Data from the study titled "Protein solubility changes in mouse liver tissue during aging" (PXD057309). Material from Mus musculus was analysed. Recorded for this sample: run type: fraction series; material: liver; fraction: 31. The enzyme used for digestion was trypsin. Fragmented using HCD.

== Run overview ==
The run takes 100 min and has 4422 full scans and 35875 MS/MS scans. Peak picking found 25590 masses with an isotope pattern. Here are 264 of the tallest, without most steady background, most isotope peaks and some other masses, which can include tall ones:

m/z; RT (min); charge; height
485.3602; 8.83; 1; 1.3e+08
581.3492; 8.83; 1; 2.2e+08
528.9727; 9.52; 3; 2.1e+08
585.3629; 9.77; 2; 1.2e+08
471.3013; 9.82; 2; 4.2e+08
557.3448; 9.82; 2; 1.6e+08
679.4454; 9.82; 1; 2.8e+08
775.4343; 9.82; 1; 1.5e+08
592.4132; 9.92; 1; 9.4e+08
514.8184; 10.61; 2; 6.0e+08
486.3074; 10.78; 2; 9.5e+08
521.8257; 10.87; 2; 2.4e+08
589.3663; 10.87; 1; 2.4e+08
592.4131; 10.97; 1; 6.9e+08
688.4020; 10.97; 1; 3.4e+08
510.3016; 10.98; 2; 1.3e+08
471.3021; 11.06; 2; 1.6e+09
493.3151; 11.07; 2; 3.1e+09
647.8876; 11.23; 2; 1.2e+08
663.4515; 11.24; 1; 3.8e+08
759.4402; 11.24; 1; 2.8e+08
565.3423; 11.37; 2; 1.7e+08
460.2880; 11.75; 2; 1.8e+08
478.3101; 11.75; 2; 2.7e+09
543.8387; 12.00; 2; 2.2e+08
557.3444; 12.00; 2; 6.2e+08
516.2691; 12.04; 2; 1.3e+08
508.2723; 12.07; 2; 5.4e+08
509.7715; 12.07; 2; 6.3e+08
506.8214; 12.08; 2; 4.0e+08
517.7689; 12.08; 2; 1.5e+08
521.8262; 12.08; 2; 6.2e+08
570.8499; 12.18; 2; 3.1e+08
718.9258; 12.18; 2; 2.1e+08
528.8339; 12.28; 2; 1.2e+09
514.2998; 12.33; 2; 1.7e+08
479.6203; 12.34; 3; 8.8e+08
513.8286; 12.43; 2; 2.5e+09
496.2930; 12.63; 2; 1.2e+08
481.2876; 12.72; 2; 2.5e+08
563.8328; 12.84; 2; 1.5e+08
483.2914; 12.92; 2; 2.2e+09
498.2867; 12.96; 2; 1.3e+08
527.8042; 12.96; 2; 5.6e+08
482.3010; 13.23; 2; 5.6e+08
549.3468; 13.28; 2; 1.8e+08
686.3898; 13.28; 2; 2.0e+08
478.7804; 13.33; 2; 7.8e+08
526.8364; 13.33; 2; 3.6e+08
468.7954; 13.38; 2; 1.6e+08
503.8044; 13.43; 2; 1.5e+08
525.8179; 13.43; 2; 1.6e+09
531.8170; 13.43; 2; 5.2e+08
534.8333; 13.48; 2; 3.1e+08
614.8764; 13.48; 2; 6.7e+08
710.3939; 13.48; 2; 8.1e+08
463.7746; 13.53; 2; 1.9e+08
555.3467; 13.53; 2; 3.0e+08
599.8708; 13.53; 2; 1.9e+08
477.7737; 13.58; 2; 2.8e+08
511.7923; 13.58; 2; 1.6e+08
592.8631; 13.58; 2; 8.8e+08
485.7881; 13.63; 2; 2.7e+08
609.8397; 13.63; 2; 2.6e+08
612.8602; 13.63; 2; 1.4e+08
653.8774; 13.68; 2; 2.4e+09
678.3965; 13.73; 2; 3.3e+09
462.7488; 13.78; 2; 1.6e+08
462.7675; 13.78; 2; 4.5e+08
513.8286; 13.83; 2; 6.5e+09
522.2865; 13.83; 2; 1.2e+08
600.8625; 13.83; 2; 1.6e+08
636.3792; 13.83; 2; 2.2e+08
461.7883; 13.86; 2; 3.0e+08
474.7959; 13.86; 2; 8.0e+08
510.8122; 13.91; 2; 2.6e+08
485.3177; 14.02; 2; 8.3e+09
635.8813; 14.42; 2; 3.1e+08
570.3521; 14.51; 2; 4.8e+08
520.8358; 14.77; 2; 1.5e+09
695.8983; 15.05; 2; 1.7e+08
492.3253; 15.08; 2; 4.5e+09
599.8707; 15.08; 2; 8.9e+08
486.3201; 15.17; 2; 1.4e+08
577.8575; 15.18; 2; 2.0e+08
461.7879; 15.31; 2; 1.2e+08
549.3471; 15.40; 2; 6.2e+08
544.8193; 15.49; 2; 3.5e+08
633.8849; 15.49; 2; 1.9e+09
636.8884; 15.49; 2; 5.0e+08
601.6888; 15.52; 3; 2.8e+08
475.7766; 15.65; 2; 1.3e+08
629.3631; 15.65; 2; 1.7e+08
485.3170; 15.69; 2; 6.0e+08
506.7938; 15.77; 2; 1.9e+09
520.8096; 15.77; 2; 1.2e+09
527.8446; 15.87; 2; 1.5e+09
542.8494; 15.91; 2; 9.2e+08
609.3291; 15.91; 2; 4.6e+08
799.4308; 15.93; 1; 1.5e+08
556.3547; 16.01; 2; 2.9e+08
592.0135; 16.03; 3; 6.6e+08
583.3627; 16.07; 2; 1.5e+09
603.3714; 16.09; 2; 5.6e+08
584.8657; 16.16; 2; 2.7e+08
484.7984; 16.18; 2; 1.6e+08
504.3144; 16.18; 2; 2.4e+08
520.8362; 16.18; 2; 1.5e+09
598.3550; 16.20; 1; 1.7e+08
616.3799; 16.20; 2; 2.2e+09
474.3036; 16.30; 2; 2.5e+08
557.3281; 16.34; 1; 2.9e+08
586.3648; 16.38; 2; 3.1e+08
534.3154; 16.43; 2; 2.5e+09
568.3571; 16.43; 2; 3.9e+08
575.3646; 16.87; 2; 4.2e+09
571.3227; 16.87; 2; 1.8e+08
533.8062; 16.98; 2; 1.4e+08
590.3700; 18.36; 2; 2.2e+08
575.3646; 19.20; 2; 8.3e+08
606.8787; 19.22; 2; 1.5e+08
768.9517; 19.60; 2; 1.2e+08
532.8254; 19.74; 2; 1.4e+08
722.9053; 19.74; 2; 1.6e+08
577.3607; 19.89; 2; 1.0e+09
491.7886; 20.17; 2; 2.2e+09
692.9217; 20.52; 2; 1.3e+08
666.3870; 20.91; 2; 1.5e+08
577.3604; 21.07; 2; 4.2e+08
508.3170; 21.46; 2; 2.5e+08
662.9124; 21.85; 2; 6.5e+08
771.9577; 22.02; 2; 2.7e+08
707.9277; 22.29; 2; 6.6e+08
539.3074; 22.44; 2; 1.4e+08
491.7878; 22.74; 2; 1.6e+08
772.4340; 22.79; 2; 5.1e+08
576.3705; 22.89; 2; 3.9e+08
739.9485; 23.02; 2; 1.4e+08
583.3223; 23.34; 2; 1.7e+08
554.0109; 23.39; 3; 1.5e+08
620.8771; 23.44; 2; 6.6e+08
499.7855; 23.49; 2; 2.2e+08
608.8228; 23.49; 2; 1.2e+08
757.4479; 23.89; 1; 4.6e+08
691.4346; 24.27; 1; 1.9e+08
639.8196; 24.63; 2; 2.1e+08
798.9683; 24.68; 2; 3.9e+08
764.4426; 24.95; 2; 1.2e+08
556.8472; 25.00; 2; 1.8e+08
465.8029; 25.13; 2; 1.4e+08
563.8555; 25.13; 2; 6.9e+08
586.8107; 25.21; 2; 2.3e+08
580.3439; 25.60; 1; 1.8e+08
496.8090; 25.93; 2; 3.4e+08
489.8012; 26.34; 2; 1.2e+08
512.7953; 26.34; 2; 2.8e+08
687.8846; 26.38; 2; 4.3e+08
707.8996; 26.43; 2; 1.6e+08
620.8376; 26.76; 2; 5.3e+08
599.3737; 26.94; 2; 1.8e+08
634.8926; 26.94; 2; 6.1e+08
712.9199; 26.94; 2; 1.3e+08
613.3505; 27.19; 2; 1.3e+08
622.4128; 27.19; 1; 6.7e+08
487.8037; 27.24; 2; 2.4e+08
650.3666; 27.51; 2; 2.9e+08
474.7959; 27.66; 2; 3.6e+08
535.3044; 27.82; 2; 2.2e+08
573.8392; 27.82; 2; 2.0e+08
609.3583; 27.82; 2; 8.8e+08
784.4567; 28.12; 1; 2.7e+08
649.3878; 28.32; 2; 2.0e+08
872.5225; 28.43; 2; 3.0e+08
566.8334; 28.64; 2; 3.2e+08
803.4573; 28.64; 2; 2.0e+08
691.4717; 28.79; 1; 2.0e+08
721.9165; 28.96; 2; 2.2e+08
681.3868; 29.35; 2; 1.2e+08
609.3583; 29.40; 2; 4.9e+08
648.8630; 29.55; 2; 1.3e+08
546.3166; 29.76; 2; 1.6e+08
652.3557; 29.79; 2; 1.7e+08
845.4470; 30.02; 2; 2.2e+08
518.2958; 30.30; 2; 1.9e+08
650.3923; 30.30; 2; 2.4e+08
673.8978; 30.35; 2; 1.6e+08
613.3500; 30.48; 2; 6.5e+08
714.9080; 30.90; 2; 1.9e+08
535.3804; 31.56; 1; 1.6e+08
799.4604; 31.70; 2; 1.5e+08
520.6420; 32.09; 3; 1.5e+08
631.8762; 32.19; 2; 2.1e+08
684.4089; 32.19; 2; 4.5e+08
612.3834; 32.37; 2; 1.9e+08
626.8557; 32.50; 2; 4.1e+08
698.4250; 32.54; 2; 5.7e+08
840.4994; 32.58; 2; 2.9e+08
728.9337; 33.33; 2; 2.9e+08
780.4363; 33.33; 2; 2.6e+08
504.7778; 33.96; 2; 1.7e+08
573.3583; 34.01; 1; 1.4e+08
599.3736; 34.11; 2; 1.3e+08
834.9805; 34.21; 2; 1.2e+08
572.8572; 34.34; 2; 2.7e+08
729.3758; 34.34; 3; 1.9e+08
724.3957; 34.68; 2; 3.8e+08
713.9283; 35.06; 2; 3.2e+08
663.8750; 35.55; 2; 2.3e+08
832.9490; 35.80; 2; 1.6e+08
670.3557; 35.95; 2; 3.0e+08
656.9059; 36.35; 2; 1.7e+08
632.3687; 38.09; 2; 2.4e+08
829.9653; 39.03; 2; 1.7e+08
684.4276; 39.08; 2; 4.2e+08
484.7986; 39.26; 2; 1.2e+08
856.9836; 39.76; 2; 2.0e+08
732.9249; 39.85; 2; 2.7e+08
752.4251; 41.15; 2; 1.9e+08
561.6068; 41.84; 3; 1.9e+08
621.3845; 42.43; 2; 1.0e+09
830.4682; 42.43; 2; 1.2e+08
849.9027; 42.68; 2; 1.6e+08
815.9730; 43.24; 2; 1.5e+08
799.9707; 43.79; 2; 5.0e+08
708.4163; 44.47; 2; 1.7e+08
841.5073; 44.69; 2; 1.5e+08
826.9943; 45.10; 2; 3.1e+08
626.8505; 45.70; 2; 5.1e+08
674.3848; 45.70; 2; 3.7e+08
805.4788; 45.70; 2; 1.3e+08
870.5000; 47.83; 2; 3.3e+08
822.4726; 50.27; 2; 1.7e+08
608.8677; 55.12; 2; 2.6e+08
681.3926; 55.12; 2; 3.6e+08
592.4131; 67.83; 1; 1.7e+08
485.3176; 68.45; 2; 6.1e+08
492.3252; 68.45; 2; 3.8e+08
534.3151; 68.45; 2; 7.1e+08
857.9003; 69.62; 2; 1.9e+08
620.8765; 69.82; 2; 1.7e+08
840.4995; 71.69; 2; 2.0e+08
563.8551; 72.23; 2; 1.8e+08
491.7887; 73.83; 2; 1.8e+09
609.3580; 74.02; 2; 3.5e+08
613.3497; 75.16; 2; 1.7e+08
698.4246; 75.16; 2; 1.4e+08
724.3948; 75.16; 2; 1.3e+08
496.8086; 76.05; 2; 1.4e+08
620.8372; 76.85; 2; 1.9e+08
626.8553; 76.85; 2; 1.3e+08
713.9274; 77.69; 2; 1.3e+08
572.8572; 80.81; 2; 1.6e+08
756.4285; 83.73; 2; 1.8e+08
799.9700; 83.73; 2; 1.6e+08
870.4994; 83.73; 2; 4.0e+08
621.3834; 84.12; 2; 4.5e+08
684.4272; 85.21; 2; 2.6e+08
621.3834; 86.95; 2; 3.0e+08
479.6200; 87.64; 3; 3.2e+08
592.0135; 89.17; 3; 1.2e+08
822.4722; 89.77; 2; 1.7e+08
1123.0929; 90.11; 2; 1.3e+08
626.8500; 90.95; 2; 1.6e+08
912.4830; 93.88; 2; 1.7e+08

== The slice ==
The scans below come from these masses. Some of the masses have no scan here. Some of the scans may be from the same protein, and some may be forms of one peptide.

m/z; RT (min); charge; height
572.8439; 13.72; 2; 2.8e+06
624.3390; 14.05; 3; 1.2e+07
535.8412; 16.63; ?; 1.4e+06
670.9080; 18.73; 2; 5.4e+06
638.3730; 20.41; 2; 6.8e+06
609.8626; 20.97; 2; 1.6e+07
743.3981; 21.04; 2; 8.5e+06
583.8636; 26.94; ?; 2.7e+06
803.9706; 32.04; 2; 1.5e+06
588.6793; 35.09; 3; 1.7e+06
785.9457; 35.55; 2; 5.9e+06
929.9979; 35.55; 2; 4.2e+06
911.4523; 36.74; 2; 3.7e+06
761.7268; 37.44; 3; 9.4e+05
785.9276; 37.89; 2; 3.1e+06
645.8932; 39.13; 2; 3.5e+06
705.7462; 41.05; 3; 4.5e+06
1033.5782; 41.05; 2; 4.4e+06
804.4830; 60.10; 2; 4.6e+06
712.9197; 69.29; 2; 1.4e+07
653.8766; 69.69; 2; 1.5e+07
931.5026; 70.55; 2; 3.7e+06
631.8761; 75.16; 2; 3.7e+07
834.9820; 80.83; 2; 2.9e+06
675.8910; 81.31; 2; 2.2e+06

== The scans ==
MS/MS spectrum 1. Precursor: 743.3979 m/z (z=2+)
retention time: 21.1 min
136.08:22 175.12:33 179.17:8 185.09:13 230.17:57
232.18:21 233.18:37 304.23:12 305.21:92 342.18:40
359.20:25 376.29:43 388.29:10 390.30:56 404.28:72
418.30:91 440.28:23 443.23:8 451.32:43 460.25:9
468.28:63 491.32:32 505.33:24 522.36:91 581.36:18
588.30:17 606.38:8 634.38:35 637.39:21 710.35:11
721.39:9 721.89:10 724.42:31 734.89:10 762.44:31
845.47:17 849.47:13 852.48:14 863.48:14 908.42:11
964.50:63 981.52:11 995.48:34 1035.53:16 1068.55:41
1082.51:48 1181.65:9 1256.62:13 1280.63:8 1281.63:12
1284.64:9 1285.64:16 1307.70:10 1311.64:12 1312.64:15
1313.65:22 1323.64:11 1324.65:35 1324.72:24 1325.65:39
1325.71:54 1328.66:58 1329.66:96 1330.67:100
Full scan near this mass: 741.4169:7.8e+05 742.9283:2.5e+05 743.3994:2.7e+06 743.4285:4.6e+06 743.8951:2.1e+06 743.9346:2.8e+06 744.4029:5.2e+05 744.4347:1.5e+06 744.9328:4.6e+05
Ion assignments:
y1 +R: 175.12
y3 +PS: 359.20
y4 +T: 460.25
y6 +SY: 710.35
y9 +PST: 995.48
y10 +S: 1082.51
b1 +(tmtpro)-V: 404.28
b2 +S: 491.32
b6: 863.48
y3-NH3: 342.18
y4-NH3: 443.23
b6-H2O: 845.47
a1: 376.29
imm. Y: 136.08
whole tag: 305.21
Top hit: (tmtpro)-VSPSTSYTPSR [99%]
From: Mini-chromosome maintenance complex-binding protein (Mcmbp, Q8R3C0)
Another precursor seems to contribute: (tmtpro)-ISEQSDAK(tmtpro) [z=2] - y1 451.32, b2 505.33, y2 522.36, b3 634.38, y3 637.39, y4 724.42, b4 762.44, b5 849.47, y5 852.48, b6 964.50, y6 981.52, b7 1035.53, y7 1068.55

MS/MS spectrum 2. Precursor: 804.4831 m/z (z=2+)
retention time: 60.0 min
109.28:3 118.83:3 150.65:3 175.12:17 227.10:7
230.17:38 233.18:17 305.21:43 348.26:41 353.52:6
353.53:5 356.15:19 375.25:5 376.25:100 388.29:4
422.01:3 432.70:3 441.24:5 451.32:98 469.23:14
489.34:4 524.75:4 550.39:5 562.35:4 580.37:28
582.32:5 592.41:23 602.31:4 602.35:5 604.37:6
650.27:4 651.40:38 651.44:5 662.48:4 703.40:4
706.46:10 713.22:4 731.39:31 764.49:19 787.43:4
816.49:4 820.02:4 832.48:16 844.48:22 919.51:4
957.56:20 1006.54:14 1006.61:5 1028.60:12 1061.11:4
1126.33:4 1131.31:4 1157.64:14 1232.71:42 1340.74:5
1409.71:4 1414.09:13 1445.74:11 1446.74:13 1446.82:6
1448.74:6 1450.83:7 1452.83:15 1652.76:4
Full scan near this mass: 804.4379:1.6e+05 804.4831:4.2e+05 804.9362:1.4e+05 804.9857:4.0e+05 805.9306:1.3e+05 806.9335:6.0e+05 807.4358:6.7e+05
Ion assignments:
y1 +K(tmtpro): 451.32
y2 +E: 580.37
y3 +A: 651.40
y4 +L: 764.49
y6 +EI: 1006.61
y8 +PE: 1232.71
b1 +(tmtpro)-A: 376.25
b3 +PE: 602.35
b4 +E: 731.39
b5 +I: 844.48
b6 +L: 957.56
b7 +A: 1028.60
b8 +E: 1157.64
y2-H2O: 562.35
a1: 348.26
a4: 703.40
a5: 816.49
int(PE): 227.10
int(PEE): 356.15
int(PEEI): 469.23
int(PEEIL): 582.32
whole tag: 305.21
Top hit: (tmtpro)-APEEILAEK(tmtpro) [99%]
From: Carboxylesterase 1D (Ces1d, Q8VCT4) (or a close relative)

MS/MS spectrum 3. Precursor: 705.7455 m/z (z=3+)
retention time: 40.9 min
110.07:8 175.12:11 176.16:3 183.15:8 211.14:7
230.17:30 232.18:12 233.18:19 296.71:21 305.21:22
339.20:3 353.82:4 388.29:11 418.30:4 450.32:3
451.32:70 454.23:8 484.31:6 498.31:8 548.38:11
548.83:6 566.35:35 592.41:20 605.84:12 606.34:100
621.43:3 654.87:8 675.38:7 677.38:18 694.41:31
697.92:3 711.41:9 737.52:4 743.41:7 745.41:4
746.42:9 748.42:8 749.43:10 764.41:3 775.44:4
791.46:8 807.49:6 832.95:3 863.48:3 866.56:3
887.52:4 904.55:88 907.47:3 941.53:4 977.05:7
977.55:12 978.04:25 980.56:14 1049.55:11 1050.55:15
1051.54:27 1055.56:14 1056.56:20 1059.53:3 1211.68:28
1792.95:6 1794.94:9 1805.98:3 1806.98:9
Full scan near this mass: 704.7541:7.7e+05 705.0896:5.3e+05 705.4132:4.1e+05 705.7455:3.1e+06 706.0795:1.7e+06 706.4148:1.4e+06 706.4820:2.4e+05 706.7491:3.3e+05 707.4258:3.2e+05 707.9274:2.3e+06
Ion assignments:
y1 +K(tmtpro): 451.32
y2 +D: 566.35
y3 +Q: 694.41
y4 +L: 807.49
y5 +P: 904.55
b1 +(tmtpro)-K(tmtpro): 737.52
b2 +E: 866.56
b3++ +E: 498.31
b4++ +T: 548.83
b5 +D: 1211.68
b5++: 606.34
b6++ +P: 654.87
b7++ +L: 711.41
b8++ +Q: 775.44
b9++ +D: 832.95
y3-NH3: 677.38
y5-NH3: 887.52
int(PL-CO): 183.15
int(PL): 211.14
int(PLQ): 339.20
int(DPLQ): 454.23
whole tag: 305.21
Top hit: (tmtpro)-K(tmtpro)EETDPLQDK(tmtpro) [99%]
From: Protein FAM210A (Fam210a, Q8BGY7)

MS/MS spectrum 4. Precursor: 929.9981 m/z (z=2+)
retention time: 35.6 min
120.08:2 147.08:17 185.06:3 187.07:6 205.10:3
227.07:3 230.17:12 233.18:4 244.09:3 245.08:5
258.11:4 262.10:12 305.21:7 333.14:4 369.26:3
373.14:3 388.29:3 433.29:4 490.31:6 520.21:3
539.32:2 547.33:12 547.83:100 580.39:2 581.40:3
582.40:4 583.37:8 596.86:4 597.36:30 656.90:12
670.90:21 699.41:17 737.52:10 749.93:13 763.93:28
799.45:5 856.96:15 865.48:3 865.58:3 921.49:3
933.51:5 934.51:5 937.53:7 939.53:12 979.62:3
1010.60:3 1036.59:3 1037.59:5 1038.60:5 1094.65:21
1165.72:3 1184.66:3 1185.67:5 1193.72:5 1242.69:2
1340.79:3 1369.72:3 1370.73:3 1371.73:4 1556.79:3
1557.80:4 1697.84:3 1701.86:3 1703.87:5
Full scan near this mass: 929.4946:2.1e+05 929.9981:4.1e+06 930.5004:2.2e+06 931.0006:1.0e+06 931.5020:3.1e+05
Ion assignments:
y1 +Q: 147.08
y2 +D: 262.10
y3 +A: 333.14
b1 +(tmtpro)-K(tmtpro): 737.52
b2 +Q: 865.58
b3 +N: 979.62
b4 +D: 1094.65
b5 +V: 1193.72
b5++: 597.36
b6 +F: 1340.79
b6++: 670.90
b7++ +G: 699.41
b8++ +E: 763.93
b9++ +A: 799.45
b10++ +D: 856.96
y2-H2O: 244.09
y2-NH3: 245.08
a5: 1165.72
p-NH3++: 921.49
int(GEA): 258.11
int(GEAD): 373.14
imm. F: 120.08
whole tag: 305.21
Top hit: (tmtpro)-K(tmtpro)QNDVFGEADQ [99%]
From: Rab GDP dissociation inhibitor alpha (Gdi1, P50396)

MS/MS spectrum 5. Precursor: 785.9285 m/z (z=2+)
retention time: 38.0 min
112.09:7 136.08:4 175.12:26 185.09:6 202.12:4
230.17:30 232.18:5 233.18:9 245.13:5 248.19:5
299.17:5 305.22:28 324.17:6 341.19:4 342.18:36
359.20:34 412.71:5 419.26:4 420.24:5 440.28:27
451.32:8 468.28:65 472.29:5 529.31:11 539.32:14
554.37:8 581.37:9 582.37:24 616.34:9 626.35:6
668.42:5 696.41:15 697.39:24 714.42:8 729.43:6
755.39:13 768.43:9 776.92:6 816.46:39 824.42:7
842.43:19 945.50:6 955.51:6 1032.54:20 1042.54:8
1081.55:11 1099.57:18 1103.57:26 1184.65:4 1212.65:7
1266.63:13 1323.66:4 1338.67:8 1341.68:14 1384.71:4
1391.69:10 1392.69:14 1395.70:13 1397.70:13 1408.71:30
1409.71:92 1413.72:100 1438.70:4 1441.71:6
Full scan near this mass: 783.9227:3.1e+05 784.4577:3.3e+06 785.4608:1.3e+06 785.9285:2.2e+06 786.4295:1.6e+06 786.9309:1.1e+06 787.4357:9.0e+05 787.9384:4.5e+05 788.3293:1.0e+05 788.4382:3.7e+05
Ion assignments:
y1 +R: 175.12
y3 +PS: 359.20
y4 +I: 472.29
y5 +G: 529.31
y6 +S: 616.34
y7 +I: 729.43
y8 +S: 816.46
y9 +E: 945.50
y10 +S: 1032.54
y11 +A: 1103.57
b1 +(tmtpro)-Y: 468.28
b2 +A: 539.32
b3 +S: 626.35
b4 +E: 755.39
b5 +S: 842.43
b6 +I: 955.51
b7 +S: 1042.54
b8 +G: 1099.57
b9 +I: 1212.65
y2-NH3: 245.13
y3-H2O: 341.19
y3-NH3: 342.18
b5-H2O: 824.42
b8-H2O: 1081.55
a1: 440.28
a9: 1184.65
p-H2O++: 776.92
int(PS): 185.09
imm. R-NH3: 112.09
imm. Y: 136.08
whole tag: 305.22
Top hit: (tmtpro)-YASESISGIPSR [99%]
From: Immunoglobulin kappa variable 5-48 (Igkv5-48, P01642)

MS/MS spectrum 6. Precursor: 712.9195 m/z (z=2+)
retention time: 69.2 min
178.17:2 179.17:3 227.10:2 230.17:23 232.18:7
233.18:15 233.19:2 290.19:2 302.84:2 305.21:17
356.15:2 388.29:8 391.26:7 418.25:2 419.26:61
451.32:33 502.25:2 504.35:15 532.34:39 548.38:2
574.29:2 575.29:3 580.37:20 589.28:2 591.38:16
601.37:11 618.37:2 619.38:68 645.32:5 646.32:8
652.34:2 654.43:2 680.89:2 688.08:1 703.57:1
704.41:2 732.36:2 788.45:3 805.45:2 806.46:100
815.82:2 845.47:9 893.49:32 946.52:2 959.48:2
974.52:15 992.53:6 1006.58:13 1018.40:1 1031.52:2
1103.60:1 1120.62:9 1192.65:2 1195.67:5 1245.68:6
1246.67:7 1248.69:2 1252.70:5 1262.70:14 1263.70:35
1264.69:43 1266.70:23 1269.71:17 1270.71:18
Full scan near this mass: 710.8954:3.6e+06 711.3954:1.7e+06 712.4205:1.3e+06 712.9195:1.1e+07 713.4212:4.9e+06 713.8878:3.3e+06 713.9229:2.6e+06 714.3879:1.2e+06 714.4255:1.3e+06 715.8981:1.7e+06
Ion assignments:
y1 +K(tmtpro): 451.32
y2 +E: 580.37
y4 +PE: 806.46
y5 +S: 893.49
y6 +L: 1006.58
b1 +(tmtpro)-N: 419.26
b2 +L: 532.34
b3 +S: 619.38
b5 +PE: 845.47
b6 +E: 974.52
y4-H2O: 788.45
b3-H2O: 601.37
a1: 391.26
a2: 504.35
a3: 591.38
a6: 946.52
p-NH3++: 704.41
int(PE): 227.10
int(PEE): 356.15
whole tag: 305.21
Top hit: (tmtpro)-NLSPEEK(tmtpro) [50%]; (tmtpro)-NISPEEK(tmtpro) [50%]
The I/L forms fit the peaks equally well.
From: Transcription factor A, mitochondrial (Tfam, P40630) (or a close relative)

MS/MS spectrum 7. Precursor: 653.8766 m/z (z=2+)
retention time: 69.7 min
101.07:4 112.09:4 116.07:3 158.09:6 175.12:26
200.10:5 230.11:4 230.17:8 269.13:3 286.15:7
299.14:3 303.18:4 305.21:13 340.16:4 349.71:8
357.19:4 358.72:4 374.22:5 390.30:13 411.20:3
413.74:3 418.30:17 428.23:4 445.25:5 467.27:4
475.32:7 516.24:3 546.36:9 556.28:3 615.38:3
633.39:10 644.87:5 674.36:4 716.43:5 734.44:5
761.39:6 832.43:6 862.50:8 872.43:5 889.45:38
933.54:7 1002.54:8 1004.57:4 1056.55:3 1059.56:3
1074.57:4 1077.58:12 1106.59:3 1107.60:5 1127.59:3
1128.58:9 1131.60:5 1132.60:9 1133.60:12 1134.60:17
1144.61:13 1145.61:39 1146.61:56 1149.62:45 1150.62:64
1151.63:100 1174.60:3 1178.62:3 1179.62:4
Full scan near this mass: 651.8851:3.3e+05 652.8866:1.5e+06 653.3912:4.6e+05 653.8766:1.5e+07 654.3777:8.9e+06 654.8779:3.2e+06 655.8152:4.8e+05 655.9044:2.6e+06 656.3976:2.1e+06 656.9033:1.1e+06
Ion assignments:
y1 +R: 175.12
y2 +Q: 303.18
y3 +A: 374.22
y4 +A: 445.25
y6 +TQ: 674.36
y7 +S: 761.39
y8 +A: 832.43
y9 +G: 889.45
b1 +(tmtpro)-I: 418.30
b2 +G: 475.32
b3 +A: 546.36
b4 +S: 633.39
b5 +T: 734.44
b6 +Q: 862.50
b7 +A: 933.54
b8 +A: 1004.57
y1-NH3: 158.09
y2-NH3: 286.15
y3-NH3: 357.19
y4-NH3: 428.23
y5-NH3: 556.28
y9-NH3: 872.43
b4-H2O: 615.38
b5-H2O: 716.43
a1: 390.30
p-H2O++: 644.87
imm. Q: 101.07
imm. R-NH3: 112.09
whole tag: 305.21
Top hit: (tmtpro)-IGASTQAAQR [99%]
From: Carboxylesterase 1D (Ces1d, Q8VCT4)

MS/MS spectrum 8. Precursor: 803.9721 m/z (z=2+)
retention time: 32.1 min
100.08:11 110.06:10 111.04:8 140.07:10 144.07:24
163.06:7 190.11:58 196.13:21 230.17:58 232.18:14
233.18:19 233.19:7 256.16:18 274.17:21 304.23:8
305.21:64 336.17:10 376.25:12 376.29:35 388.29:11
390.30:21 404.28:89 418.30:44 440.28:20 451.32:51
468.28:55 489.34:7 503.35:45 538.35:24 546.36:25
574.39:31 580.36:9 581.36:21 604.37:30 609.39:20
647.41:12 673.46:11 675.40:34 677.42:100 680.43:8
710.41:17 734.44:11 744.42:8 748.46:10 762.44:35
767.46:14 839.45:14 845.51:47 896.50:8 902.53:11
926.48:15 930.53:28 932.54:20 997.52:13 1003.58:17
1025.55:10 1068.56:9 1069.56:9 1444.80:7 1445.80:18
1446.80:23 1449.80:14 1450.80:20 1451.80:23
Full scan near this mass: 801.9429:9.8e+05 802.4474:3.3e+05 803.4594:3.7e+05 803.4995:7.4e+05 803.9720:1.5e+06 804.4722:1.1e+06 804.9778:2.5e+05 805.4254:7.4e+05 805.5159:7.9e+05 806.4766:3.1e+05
Ion assignments:
y1 +K(tmtpro): 451.32
y2 +E: 580.36
y3 +P: 677.42
y4 +A: 748.46
y5 +P: 845.51
y6 +S: 932.54
b1 +(tmtpro)-L: 418.30
b2 +Q: 546.36
b3 +E: 675.40
b4 +S: 762.44
b6 +PA: 930.53
b4-H2O: 744.42
a1: 390.30
a3: 647.41
a4: 734.44
a6: 902.53
whole tag: 305.21
Top hit: (tmtpro)-LQESPAPEK(tmtpro) [99%]
From: Nuclear mitotic apparatus protein 1 (Numa1, E9Q7G0)
Another precursor seems to contribute: (tmtpro)-YIEESAASK(tmtpro) [z=2] - y2 538.35, b2 581.36, y3 609.39, y4 680.43, b3 710.41, y5 767.46, b4 839.45, y6 896.50, b5 926.48, b6 997.52, y7 1025.55, b7 1068.56

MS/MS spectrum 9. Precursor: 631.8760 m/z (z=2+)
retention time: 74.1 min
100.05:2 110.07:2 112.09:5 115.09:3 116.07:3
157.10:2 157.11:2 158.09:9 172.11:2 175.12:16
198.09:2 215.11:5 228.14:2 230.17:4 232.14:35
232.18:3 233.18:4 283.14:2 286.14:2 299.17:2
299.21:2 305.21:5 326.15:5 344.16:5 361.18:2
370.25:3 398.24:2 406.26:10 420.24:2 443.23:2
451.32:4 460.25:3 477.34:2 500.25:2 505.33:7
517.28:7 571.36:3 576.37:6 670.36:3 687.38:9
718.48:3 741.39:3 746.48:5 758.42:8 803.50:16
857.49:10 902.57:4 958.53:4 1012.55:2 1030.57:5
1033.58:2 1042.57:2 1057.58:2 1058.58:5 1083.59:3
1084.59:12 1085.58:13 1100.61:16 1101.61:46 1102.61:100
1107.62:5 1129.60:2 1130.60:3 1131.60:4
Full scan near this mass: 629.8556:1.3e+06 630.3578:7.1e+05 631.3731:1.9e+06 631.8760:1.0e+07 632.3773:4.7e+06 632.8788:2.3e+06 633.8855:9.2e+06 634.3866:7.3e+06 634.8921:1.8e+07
Ion assignments:
y1 +R: 175.12
y2 +G: 232.14
y3 +E: 361.18
y4 +V: 460.25
y5 +G: 517.28
y7 +GI: 687.38
y8 +A: 758.42
y9 +V: 857.49
b1 +(tmtpro)-T: 406.26
b2 +V: 505.33
b3 +A: 576.37
b5 +GI: 746.48
b6 +G: 803.50
b7 +V: 902.57
y1-H2O: 157.11
y1-NH3: 158.09
y2-NH3: 215.11
y3-NH3: 344.16
y4-NH3: 443.23
y5-NH3: 500.25
y7-NH3: 670.36
y8-NH3: 741.39
y9-H2O++: 420.24
a2: 477.34
a5: 718.48
int(VAG): 228.14
int(GVE): 286.14
int(AGIG): 299.17
imm. R-NH3: 112.09
whole tag: 305.21
Top hit: (tmtpro)-TVAGIGVEGR [99%]
From: Bile salt export pump (Abcb11, Q9QY30)

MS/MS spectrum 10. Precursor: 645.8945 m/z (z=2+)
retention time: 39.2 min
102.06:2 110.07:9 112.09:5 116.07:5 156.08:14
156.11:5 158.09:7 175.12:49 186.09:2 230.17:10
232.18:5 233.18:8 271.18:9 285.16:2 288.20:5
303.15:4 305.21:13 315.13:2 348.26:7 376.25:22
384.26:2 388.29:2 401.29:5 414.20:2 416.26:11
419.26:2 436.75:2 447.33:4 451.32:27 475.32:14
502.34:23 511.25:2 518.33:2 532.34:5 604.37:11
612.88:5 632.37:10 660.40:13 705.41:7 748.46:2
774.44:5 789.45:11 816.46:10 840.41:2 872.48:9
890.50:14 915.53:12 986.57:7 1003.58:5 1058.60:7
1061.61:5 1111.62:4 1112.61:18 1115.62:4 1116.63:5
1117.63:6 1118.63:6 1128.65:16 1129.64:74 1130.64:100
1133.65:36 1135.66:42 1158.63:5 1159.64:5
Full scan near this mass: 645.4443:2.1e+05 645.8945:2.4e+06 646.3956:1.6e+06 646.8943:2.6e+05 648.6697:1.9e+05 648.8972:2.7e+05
Ion assignments:
y1 +R: 175.12
y2 +L: 288.20
y3 +L: 401.29
y4 +T: 502.34
y7 +GQE: 816.46
y8 +V: 915.53
b1 +(tmtpro)-A: 376.25
b2 +V: 475.32
b3 +G: 532.34
b4 +Q: 660.40
b5 +E: 789.45
b6 +T: 890.50
b7 +L: 1003.58
y1-NH3: 158.09
y2-NH3: 271.18
y3-NH3: 384.26
b6-H2O: 872.48
a1: 348.26
a2: 447.33
int(VGQ): 285.16
int(GQE): 315.13
int(VGQE): 414.20
imm. E: 102.06
imm. R-NH3: 112.09
whole tag: 305.21
Top hit: (tmtpro)-AVGQETLLR [99%]
From: ATPase WRNIP1 (Wrnip1, Q91XU0)

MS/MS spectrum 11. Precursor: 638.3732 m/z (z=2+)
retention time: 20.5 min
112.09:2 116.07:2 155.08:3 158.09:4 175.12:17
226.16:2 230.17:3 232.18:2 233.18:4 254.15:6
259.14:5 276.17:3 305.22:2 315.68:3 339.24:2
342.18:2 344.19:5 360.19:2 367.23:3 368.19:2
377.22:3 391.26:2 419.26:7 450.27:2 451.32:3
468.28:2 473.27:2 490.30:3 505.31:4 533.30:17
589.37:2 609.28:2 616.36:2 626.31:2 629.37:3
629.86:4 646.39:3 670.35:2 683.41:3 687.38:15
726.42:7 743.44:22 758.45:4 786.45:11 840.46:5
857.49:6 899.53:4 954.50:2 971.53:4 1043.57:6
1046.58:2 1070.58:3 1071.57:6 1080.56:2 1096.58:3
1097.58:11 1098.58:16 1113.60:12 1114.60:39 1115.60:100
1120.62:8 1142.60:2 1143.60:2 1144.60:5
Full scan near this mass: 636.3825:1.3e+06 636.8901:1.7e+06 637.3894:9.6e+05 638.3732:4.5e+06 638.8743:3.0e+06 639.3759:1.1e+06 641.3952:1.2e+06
Ion assignments:
y1 +R: 175.12
y2 +T: 276.17
y3 +T: 377.22
y4 +L: 490.30
y5 +V: 589.37
y6 +G: 646.39
y7 +P: 743.44
y8 +N: 857.49
b1 +(tmtpro)-N: 419.26
b2 +N: 533.30
b4 +PG: 687.38
b5 +V: 786.45
b6 +L: 899.53
y1-NH3: 158.09
y2-NH3: 259.14
y3-NH3: 360.19
y4-NH3: 473.27
y7-NH3: 726.42
y8-NH3: 840.46
b4-NH3: 670.35
a1: 391.26
a2: 505.31
a5: 758.45
p-H2O++: 629.37
p-NH3++: 629.86
int(PGV): 254.15
int(PGVL): 367.23
int(NPGV): 368.19
int(PGVLT): 468.28
imm. R-NH3: 112.09
whole tag: 305.22
Top hit: (tmtpro)-NNPGVLTTR [99%]
From: Bile salt export pump (Abcb11, Q9QY30)

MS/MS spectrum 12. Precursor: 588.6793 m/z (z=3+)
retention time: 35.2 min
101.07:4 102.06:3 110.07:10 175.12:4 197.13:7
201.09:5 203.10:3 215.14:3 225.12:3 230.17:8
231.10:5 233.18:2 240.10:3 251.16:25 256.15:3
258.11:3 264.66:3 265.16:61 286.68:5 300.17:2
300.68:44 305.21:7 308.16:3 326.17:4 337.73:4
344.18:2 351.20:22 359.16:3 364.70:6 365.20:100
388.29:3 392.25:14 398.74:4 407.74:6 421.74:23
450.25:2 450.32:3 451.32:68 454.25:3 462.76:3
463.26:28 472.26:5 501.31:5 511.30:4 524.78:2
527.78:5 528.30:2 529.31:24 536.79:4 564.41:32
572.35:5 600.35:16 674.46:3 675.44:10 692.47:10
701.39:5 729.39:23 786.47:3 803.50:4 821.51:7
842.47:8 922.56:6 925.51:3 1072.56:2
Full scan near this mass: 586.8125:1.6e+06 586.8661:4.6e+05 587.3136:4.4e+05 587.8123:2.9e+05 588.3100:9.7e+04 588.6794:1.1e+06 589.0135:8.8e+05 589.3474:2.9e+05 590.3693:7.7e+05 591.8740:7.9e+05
Ion assignments:
y1 +K(tmtpro): 451.32
y2 +I: 564.41
y3 +Q: 692.47
y4 +E: 821.51
y5 +T: 922.56
b1 +(tmtpro)-S: 392.25
b2 +H: 529.31
b2++: 265.16
b3 +A: 600.35
b3++: 300.68
b4 +E: 729.39
b4++: 365.20
b5 +L: 842.47
b5++: 421.74
b6++ +T: 472.26
b7 +E: 1072.56
b7++: 536.79
y3-H2O: 674.46
y3-NH3: 675.44
y4-H2O: 803.50
b2-H2O: 511.30
b2-H2O++: 256.15
b6-H2O: 925.51
b6-H2O++: 463.26
b7-H2O++: 527.78
a2: 501.31
a3: 572.35
a4: 701.39
int(LT-H2O): 197.13
int(AE): 201.09
int(TE-CO): 203.10
int(LT): 215.14
int(TE): 231.10
int(EQ-H2O): 240.10
int(EQ): 258.11
int(ELT-H2O): 326.17
int(ELT): 344.18
int(TEQ): 359.16
imm. Q: 101.07
imm. E: 102.06
imm. H: 110.07
whole tag: 305.21
Top hit: (tmtpro)-SHAELTEQIK(tmtpro) [99%]
From: a variant or close relative of Transport and Golgi organization protein 1 homolog (Mia3, Q8BI84)

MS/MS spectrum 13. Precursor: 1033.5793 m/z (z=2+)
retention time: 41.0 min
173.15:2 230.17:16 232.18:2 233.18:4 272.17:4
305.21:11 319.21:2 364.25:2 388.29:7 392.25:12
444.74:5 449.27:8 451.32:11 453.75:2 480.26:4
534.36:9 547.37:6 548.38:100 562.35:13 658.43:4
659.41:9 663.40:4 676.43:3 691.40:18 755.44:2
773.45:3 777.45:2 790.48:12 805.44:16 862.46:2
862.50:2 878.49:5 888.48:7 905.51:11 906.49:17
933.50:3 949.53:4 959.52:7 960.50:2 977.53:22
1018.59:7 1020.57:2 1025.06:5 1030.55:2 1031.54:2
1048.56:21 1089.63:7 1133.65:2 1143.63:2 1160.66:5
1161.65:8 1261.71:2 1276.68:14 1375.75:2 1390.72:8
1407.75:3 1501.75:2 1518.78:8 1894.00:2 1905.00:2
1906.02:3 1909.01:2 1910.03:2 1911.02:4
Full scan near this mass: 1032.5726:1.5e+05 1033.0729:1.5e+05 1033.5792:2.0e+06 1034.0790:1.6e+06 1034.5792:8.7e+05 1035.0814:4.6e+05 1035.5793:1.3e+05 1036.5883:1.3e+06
Ion assignments:
y1 +K(tmtpro): 451.32
y2 +P: 548.38
y3 +Q: 676.43
y4 +N: 790.48
y5 +D: 905.51
y6 +L: 1018.59
y7 +A: 1089.63
y8 +A: 1160.66
y9 +T: 1261.71
y10 +N: 1375.75
b1 +(tmtpro)-S: 392.25
b2 +G: 449.27
b3 +L: 562.35
b4 +E: 691.40
b5 +N: 805.44
b6 +T: 906.49
b7 +A: 977.53
b8 +A: 1048.56
b9 +L: 1161.65
b10 +D: 1276.68
b11 +N: 1390.72
b12 +Q: 1518.78
y3-H2O: 658.43
y3-NH3: 659.41
y4-NH3: 773.45
b6-H2O: 888.48
b7-H2O: 959.52
b7-NH3: 960.50
b8-H2O: 1030.55
b8-NH3: 1031.54
b9-H2O: 1143.63
b12-NH3: 1501.75
a1: 364.25
a3: 534.36
a4: 663.40
a5: 777.45
a6: 878.49
a7: 949.53
a8: 1020.57
a9: 1133.65
p-NH3++: 1025.06
whole tag: 305.21
Top hit: (tmtpro)-SGLENTAALDNQPK(tmtpro) [99%]
From: Melanoma inhibitory activity protein 2 (Mia2, Q91ZV0)

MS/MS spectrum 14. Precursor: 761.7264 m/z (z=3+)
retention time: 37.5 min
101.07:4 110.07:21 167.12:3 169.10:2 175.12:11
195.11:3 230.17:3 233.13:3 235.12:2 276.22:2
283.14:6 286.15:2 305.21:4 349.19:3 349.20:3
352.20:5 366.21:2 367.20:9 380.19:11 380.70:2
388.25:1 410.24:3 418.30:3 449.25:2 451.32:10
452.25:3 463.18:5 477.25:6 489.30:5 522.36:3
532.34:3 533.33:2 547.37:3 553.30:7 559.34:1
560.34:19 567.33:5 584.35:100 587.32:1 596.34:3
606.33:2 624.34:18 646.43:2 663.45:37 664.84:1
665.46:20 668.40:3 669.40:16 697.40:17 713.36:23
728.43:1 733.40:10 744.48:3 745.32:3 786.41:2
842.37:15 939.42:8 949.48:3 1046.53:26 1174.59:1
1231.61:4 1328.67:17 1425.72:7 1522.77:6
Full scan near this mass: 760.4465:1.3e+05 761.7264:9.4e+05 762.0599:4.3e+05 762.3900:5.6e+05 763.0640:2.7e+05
Ion assignments:
y1 +R: 175.12
y5: 584.35
y7 +SD: 786.41
y8 +Y: 949.48
y9 +P: 1046.53
y10 +Q: 1174.59
y11 +G: 1231.61
y12 +P: 1328.67
y12++: 664.84
y13 +P: 1425.72
y13++: 713.36
y14 +P: 1522.77
b1 +(tmtpro)-M(ox): 452.25
b2 +T: 553.30
b3 +A: 624.34
y2-NH3: 286.15
y5-NH3: 567.33
b2-CH4SO: 489.30
b3-CH4SO: 560.34
b3-H2O: 606.33
b4-CH4SO: 697.40
a3: 596.34
int(PP-CO): 167.12
int(PA): 169.10
int(PP): 195.11
int(HP): 235.12
int(PGQ): 283.14
int(PPPG): 349.19
int(PPGQ): 380.19
int(PALQ): 410.24
int(PYSD): 463.18
int(PPPGQ): 477.25
imm. Q: 101.07
imm. H: 110.07
whole tag: 305.21
Top hit: (tmtpro)-M(ox)TAHPPPGQPYSDPALQR [99%]
From: Melanoma inhibitory activity protein 2 (Mia2, Q91ZV0)

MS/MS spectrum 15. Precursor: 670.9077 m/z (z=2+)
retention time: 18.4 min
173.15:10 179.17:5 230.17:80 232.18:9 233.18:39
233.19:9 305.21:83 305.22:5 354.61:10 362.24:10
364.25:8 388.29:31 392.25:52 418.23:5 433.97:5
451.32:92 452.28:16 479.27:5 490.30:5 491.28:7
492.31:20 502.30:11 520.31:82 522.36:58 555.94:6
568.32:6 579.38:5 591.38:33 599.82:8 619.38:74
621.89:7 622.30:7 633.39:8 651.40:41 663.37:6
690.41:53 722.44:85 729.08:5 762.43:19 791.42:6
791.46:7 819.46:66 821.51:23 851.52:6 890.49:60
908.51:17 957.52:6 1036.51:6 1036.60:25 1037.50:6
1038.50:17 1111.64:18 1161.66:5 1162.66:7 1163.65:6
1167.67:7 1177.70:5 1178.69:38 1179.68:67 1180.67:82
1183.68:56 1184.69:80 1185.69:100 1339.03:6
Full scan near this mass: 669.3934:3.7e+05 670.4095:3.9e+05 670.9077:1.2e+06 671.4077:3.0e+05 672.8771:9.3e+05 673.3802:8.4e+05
Ion assignments:
y1 +K(tmtpro): 451.32
y2 +A: 522.36
y3 +E: 651.40
y4 +A: 722.44
y5 +V: 821.51
b1 +(tmtpro)-S: 392.25
b2 +Q: 520.31
b3 +V: 619.38
b4 +A: 690.41
b5 +E: 819.46
b6 +A: 890.49
y3-H2O: 633.39
b2-H2O: 502.30
a1: 364.25
a2: 492.31
a3: 591.38
a5: 791.46
whole tag: 305.21
Top hit: (tmtpro)-SQVAEAK(tmtpro) [99%]
From: Melanoma inhibitory activity protein 2 (Mia2, Q91ZV0)

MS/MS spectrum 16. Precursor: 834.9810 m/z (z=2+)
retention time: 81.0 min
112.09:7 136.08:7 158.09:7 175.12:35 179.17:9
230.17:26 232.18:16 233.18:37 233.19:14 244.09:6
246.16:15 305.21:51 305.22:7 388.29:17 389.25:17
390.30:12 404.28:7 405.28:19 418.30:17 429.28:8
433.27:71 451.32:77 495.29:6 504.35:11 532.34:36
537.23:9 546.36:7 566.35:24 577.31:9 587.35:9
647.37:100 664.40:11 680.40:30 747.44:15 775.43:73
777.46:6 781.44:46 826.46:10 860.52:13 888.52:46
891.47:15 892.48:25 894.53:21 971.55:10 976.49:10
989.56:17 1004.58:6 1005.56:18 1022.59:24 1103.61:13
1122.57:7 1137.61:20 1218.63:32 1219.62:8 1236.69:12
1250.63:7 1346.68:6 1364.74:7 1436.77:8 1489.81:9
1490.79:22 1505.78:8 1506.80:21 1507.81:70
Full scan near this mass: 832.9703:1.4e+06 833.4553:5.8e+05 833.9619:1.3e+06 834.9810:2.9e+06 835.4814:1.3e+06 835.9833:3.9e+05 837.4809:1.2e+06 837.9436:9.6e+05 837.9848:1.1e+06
Ion assignments:
y1 +K(tmtpro): 451.32
y2 +D: 566.35
y3 +N: 680.40
y4 +T: 781.44
y5 +L: 894.53
y6 +Q: 1022.59
y7 +D: 1137.61
y8 +V: 1236.69
b1 +(tmtpro)-Q: 433.27
b2 +V: 532.34
b3 +D: 647.37
b4 +Q: 775.43
b5 +L: 888.52
b6 +T: 989.56
b7 +N: 1103.61
b8 +D: 1218.63
y6-H2O: 1004.58
y6-NH3: 1005.56
b6-H2O: 971.55
a1: 405.28
a2: 504.35
a4: 747.44
a5: 860.52
p-NH3++: 826.46
int(DQ): 244.09
whole tag: 305.21
Top hit: (tmtpro)-QVDQLTNDK(tmtpro) [99%]
From: Vimentin (Vim, P20152)

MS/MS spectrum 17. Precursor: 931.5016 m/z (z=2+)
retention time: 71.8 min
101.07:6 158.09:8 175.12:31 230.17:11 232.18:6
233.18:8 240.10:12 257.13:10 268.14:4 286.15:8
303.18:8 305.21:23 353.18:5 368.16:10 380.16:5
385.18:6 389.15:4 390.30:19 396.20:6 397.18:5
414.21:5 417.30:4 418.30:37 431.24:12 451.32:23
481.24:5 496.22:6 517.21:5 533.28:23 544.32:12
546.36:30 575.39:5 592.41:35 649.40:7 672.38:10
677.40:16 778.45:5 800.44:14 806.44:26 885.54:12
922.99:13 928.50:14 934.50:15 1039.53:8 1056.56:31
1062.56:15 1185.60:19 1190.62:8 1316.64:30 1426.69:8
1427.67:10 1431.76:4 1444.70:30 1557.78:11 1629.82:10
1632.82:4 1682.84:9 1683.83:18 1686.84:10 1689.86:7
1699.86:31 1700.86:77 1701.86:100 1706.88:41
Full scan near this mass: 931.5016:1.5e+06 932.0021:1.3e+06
Ion assignments:
y1 +R: 175.12
y2 +Q: 303.18
y3 +Q: 431.24
y4 +L: 544.32
y5 +Q: 672.38
y6 +Q: 800.44
y7 +Q: 928.50
y8 +Q: 1056.56
y9 +E: 1185.60
y10 +M: 1316.64
y11 +Q: 1444.70
b1 +(tmtpro)-L: 418.30
b2 +Q: 546.36
b3 +M: 677.40
b4 +E: 806.44
b5 +Q: 934.50
b6 +Q: 1062.56
b7 +Q: 1190.62
b9 +QL: 1431.76
y1-NH3: 158.09
y2-NH3: 286.15
y3-NH3: 414.21
y8-NH3: 1039.53
y11-H2O: 1426.69
y11-NH3: 1427.67
a1: 390.30
a3: 649.40
a4: 778.45
p-NH3++: 922.99
int(QQ): 257.13
int(QQQ): 385.18
int(QME): 389.15
int(QMEQ): 517.21
imm. Q: 101.07
whole tag: 305.21
Top hit: (tmtpro)-LQMEQQQQLQQR [99%]
From: Mitochondrial import receptor subunit TOM22 homolog (Tomm22, Q9CPQ3)

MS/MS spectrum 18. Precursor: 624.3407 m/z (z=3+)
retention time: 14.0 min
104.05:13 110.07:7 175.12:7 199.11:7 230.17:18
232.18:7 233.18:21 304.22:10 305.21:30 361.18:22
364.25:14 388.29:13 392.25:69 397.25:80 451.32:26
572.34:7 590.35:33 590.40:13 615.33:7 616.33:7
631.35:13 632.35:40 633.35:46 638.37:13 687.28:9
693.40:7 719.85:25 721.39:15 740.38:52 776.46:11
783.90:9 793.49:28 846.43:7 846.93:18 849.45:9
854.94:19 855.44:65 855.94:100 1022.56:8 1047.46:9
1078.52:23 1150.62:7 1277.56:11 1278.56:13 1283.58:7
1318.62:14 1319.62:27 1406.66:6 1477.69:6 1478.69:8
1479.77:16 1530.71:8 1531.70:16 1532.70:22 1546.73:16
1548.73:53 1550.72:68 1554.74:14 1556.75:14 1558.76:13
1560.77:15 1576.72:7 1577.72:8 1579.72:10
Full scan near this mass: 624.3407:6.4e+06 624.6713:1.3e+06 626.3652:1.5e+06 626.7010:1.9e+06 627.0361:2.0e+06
Ion assignments:
y1 +K(tmtpro): 451.32
y2++ +R: 304.22
y4 +GE: 793.49
y4++: 397.25
y6 +ND: 1022.56
y7 +Q: 1150.62
y10 +PTM: 1479.77
y10++: 740.38
b1 +(tmtpro)-S: 392.25
b3 +PT: 590.35
b4 +M: 721.39
b5 +Q: 849.45
b7 +ND: 1078.52
y2-NH3: 590.40
y4-NH3: 776.46
b3-H2O: 572.34
a1: 364.25
a4: 693.40
int(PTMQND): 687.28
imm. M: 104.05
whole tag: 305.21
Top hit: (tmtpro)-SPTMQNDGERK(tmtpro) [99%]
From: Solute carrier organic anion transporter family member 1A4 (Slco1a4, Q9EP96)

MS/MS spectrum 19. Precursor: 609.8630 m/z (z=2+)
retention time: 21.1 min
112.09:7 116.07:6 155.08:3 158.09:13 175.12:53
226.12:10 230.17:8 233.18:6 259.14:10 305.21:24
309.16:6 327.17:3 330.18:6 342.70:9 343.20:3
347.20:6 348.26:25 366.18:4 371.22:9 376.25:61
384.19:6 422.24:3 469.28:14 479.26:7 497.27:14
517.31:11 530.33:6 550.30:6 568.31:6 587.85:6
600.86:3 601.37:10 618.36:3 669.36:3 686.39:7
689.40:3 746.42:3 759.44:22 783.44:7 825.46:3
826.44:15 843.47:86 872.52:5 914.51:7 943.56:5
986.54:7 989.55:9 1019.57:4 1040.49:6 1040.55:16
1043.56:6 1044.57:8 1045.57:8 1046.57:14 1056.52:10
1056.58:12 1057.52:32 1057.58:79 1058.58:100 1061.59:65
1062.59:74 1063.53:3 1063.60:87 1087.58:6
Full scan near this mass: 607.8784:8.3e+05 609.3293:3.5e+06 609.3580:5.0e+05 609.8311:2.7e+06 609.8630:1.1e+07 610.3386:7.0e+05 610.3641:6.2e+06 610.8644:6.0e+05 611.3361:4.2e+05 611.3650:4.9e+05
Ion assignments:
y1 +R: 175.12
y3 +AT: 347.20
y5 +GL: 517.31
y6 +T: 618.36
y7 +A: 689.40
y8 +G: 746.42
y9 +P: 843.47
y9++: 422.24
b1 +(tmtpro)-A: 376.25
b3 +PG: 530.33
b4 +A: 601.37
b6 +TG: 759.44
b7 +L: 872.52
b8 +A: 943.56
y1-NH3: 158.09
y2-NH3: 259.14
y3-NH3: 330.18
y9-H2O: 825.46
y9-NH3: 826.44
a1: 348.26
p-H2O++: 600.86
int(PGA): 226.12
int(PGAT): 327.17
int(ATGL): 343.20
int(PGATG): 384.19
int(PGATGL): 497.27
imm. R-NH3: 112.09
whole tag: 305.21
Top hit: (tmtpro)-APGATGLATR [99%]
From: HCLS1-binding protein 3 (Hs1bp3, Q3TC93)

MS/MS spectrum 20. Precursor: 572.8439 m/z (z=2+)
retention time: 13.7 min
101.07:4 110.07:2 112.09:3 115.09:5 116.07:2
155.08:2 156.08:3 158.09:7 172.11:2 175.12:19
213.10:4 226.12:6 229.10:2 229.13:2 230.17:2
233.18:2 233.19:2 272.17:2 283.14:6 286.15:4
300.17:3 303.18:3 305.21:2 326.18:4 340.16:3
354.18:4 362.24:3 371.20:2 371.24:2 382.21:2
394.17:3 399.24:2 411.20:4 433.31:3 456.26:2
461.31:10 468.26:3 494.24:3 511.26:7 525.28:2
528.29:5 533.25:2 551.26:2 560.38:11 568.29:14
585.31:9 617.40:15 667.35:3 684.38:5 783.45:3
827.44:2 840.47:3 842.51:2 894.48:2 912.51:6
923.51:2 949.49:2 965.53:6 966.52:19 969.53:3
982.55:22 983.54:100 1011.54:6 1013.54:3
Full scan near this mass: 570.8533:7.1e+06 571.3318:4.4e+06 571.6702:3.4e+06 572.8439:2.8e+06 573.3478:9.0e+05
Ion assignments:
y1 +R: 175.12
y3 +GA: 303.18
y5 +PQ: 528.29
y6 +G: 585.31
y7 +V: 684.38
y8 +V: 783.45
b1 +(tmtpro)-G: 362.24
b2 +V: 461.31
b3 +V: 560.38
b4 +G: 617.40
b6 +PQ: 842.51
y1-NH3: 158.09
y2-NH3: 229.13
y3-NH3: 286.15
y5-NH3: 511.26
y6-NH3: 568.29
y7-NH3: 667.35
a2: 433.31
int(GPQ): 283.14
int(GPQG): 340.16
int(PQGA): 354.18
int(VGPQ): 382.21
imm. Q: 101.07
imm. R-NH3: 112.09
whole tag: 305.21
Top hit: (tmtpro)-GVVGPQGAR [99%]
From: Collagen alpha-2(I) chain (Col1a2, Q01149)

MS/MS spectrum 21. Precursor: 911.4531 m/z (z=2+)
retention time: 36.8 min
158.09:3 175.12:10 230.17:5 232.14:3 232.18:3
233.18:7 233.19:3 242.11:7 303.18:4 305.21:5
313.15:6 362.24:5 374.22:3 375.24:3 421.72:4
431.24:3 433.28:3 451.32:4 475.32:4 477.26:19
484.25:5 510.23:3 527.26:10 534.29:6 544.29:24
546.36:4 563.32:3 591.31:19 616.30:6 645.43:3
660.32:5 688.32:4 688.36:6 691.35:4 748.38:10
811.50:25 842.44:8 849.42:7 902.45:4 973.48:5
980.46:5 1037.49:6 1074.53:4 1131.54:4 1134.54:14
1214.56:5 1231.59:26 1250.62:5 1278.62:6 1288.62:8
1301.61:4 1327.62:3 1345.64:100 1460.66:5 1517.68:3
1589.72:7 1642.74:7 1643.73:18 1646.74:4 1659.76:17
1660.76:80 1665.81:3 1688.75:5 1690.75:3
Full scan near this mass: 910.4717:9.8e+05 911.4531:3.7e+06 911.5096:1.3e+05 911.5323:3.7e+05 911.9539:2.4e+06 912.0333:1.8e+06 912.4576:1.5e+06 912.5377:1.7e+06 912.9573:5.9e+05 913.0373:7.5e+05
Ion assignments:
y1 +R: 175.12
y2 +G: 232.14
y3 +A: 303.18
y4 +A: 374.22
y5 +G: 431.24
y6 +P(ox): 544.29
y7 +F: 691.35
y8 +G: 748.38
y9 +T: 849.42
y10 +M: 980.46
y11 +G: 1037.49
y12 +P: 1134.54
y13 +P: 1231.59
y13++: 616.30
y14 +G: 1288.62
y15 +G: 1345.64
y16 +D: 1460.66
b1 +(tmtpro)-G: 362.24
b2 +D: 477.26
b3 +G: 534.29
b4 +G: 591.31
b5 +P: 688.36
b7 +PG: 842.44
b8 +M: 973.48
b9 +T: 1074.53
b10 +G: 1131.54
b11 +F: 1278.62
y1-NH3: 158.09
y6-NH3: 527.26
y13-NH3: 1214.56
y15-H2O: 1327.62
a4: 563.32
a11: 1250.62
p-H2O++: 902.45
int(P(ox)GA): 242.11
int(P(ox)GAA): 313.15
whole tag: 305.21
Top hit: (tmtpro)-GDGGPPGMTGFP(ox)GAAGR [99%]
From: Collagen alpha-2(I) chain (Col1a2, Q01149)

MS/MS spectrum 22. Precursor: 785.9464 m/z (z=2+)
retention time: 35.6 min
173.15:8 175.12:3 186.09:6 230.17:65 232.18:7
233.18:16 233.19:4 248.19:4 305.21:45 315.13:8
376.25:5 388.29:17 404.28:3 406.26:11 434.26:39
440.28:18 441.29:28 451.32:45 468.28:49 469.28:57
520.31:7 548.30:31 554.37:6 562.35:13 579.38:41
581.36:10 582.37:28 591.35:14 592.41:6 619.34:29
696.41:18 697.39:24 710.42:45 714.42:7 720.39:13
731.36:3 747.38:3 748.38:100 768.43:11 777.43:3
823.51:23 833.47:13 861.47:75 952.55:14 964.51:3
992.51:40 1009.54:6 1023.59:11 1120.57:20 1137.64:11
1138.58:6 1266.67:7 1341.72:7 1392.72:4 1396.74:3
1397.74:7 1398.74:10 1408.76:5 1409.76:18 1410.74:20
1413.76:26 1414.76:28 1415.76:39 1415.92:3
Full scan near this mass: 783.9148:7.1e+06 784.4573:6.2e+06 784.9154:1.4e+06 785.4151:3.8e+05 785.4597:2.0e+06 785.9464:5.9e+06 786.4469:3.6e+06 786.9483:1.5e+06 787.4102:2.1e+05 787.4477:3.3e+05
Ion assignments:
y1 +K(tmtpro): 451.32
y2 +Q: 579.38
y3 +M: 710.42
y4 +L: 823.51
y5 +E: 952.55
y6 +A: 1023.59
y7 +N: 1137.64
b1 +(tmtpro)-E: 434.26
b2 +N: 548.30
b3 +A: 619.34
b4 +E: 748.38
b5 +L: 861.47
b6 +M: 992.51
b7 +Q: 1120.57
y2-NH3: 562.35
b4-NH3: 731.36
a1: 406.26
a2: 520.31
a3: 591.35
a4: 720.39
a5: 833.47
a6: 964.51
p-NH3++: 777.43
int(NA): 186.09
int(NAE): 315.13
whole tag: 305.21
Top hit: (tmtpro)-ENAELMQK(tmtpro) [99%]
From: Transport and Golgi organization protein 1 homolog (Mia3, Q8BI84)

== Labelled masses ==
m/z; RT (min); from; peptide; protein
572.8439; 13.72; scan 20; (tmtpro)-GVVGPQGAR; Col1a2
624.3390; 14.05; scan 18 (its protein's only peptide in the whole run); (tmtpro)-SPTMQNDGERK(tmtpro); Slco1a4 (rests on one peptide)
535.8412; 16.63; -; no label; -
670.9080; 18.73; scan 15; (tmtpro)-SQVAEAK(tmtpro); Mia2
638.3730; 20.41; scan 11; (tmtpro)-NNPGVLTTR; Abcb11
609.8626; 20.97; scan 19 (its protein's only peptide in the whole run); (tmtpro)-APGATGLATR; Hs1bp3 (rests on one peptide)
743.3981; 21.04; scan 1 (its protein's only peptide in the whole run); (tmtpro)-VSPSTSYTPSR; Mcmbp (rests on one peptide)
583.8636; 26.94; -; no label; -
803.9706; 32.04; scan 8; (tmtpro)-LQESPAPEK(tmtpro); Numa1
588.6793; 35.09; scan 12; (tmtpro)-SHAELTEQIK(tmtpro); a variant or close relative of Mia3
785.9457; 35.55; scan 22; (tmtpro)-ENAELMQK(tmtpro); Mia3
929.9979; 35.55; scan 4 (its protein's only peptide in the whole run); (tmtpro)-K(tmtpro)QNDVFGEADQ; Gdi1 (rests on one peptide)
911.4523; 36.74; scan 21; (tmtpro)-GDGGPPGMTGFP(ox)GAAGR; Col1a2
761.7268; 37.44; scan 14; (tmtpro)-M(ox)TAHPPPGQPYSDPALQR; Mia2
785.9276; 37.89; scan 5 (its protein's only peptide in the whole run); (tmtpro)-YASESISGIPSR; Igkv5-48 (rests on one peptide)
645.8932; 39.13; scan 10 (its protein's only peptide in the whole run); (tmtpro)-AVGQETLLR; Wrnip1 (rests on one peptide)
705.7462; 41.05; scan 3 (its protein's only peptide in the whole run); (tmtpro)-K(tmtpro)EETDPLQDK(tmtpro); Fam210a (rests on one peptide)
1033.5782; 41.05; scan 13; (tmtpro)-SGLENTAALDNQPK(tmtpro); Mia2
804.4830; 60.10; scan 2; (tmtpro)-APEEILAEK(tmtpro); Ces1d (or a close relative)
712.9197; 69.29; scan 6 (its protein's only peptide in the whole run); (tmtpro)-NLSPEEK(tmtpro) (I or L uncertain); Tfam (or a close relative) (rests on one peptide)
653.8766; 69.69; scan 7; (tmtpro)-IGASTQAAQR; Ces1d
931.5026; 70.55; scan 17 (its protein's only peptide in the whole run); (tmtpro)-LQMEQQQQLQQR; Tomm22 (rests on one peptide)
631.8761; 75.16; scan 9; (tmtpro)-TVAGIGVEGR; Abcb11
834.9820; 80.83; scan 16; (tmtpro)-QVDQLTNDK(tmtpro); Vim
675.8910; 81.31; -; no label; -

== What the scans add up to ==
- Scans 2 and 7: 2 peptides of Carboxylesterase 1D (Ces1d, Q8VCT4). These scans cover residues 330-338 and 527-536 of its 565 residues. 1 of the peptides could also come from a close relative.
- Scans 9 and 11: 2 peptides of Bile salt export pump (Abcb11, Q9QY30). These scans cover residues 852-860 and 949-958 of its 1321 residues.
- Scans 12 and 22: 2 peptides of Transport and Golgi organization protein 1 homolog (Mia3, Q8BI84) or of its close relatives.
- Scans 13, 14 and 15: 3 peptides of Melanoma inhibitory activity protein 2 (Mia2, Q91ZV0). These scans cover residues 782-788, 892-905 and 1199-1216 of its 1396 residues.
- Scans 20 and 21: 2 peptides of Collagen alpha-2(I) chain (Col1a2, Q01149). These scans cover residues 163-171 and 784-800 of its 1372 residues.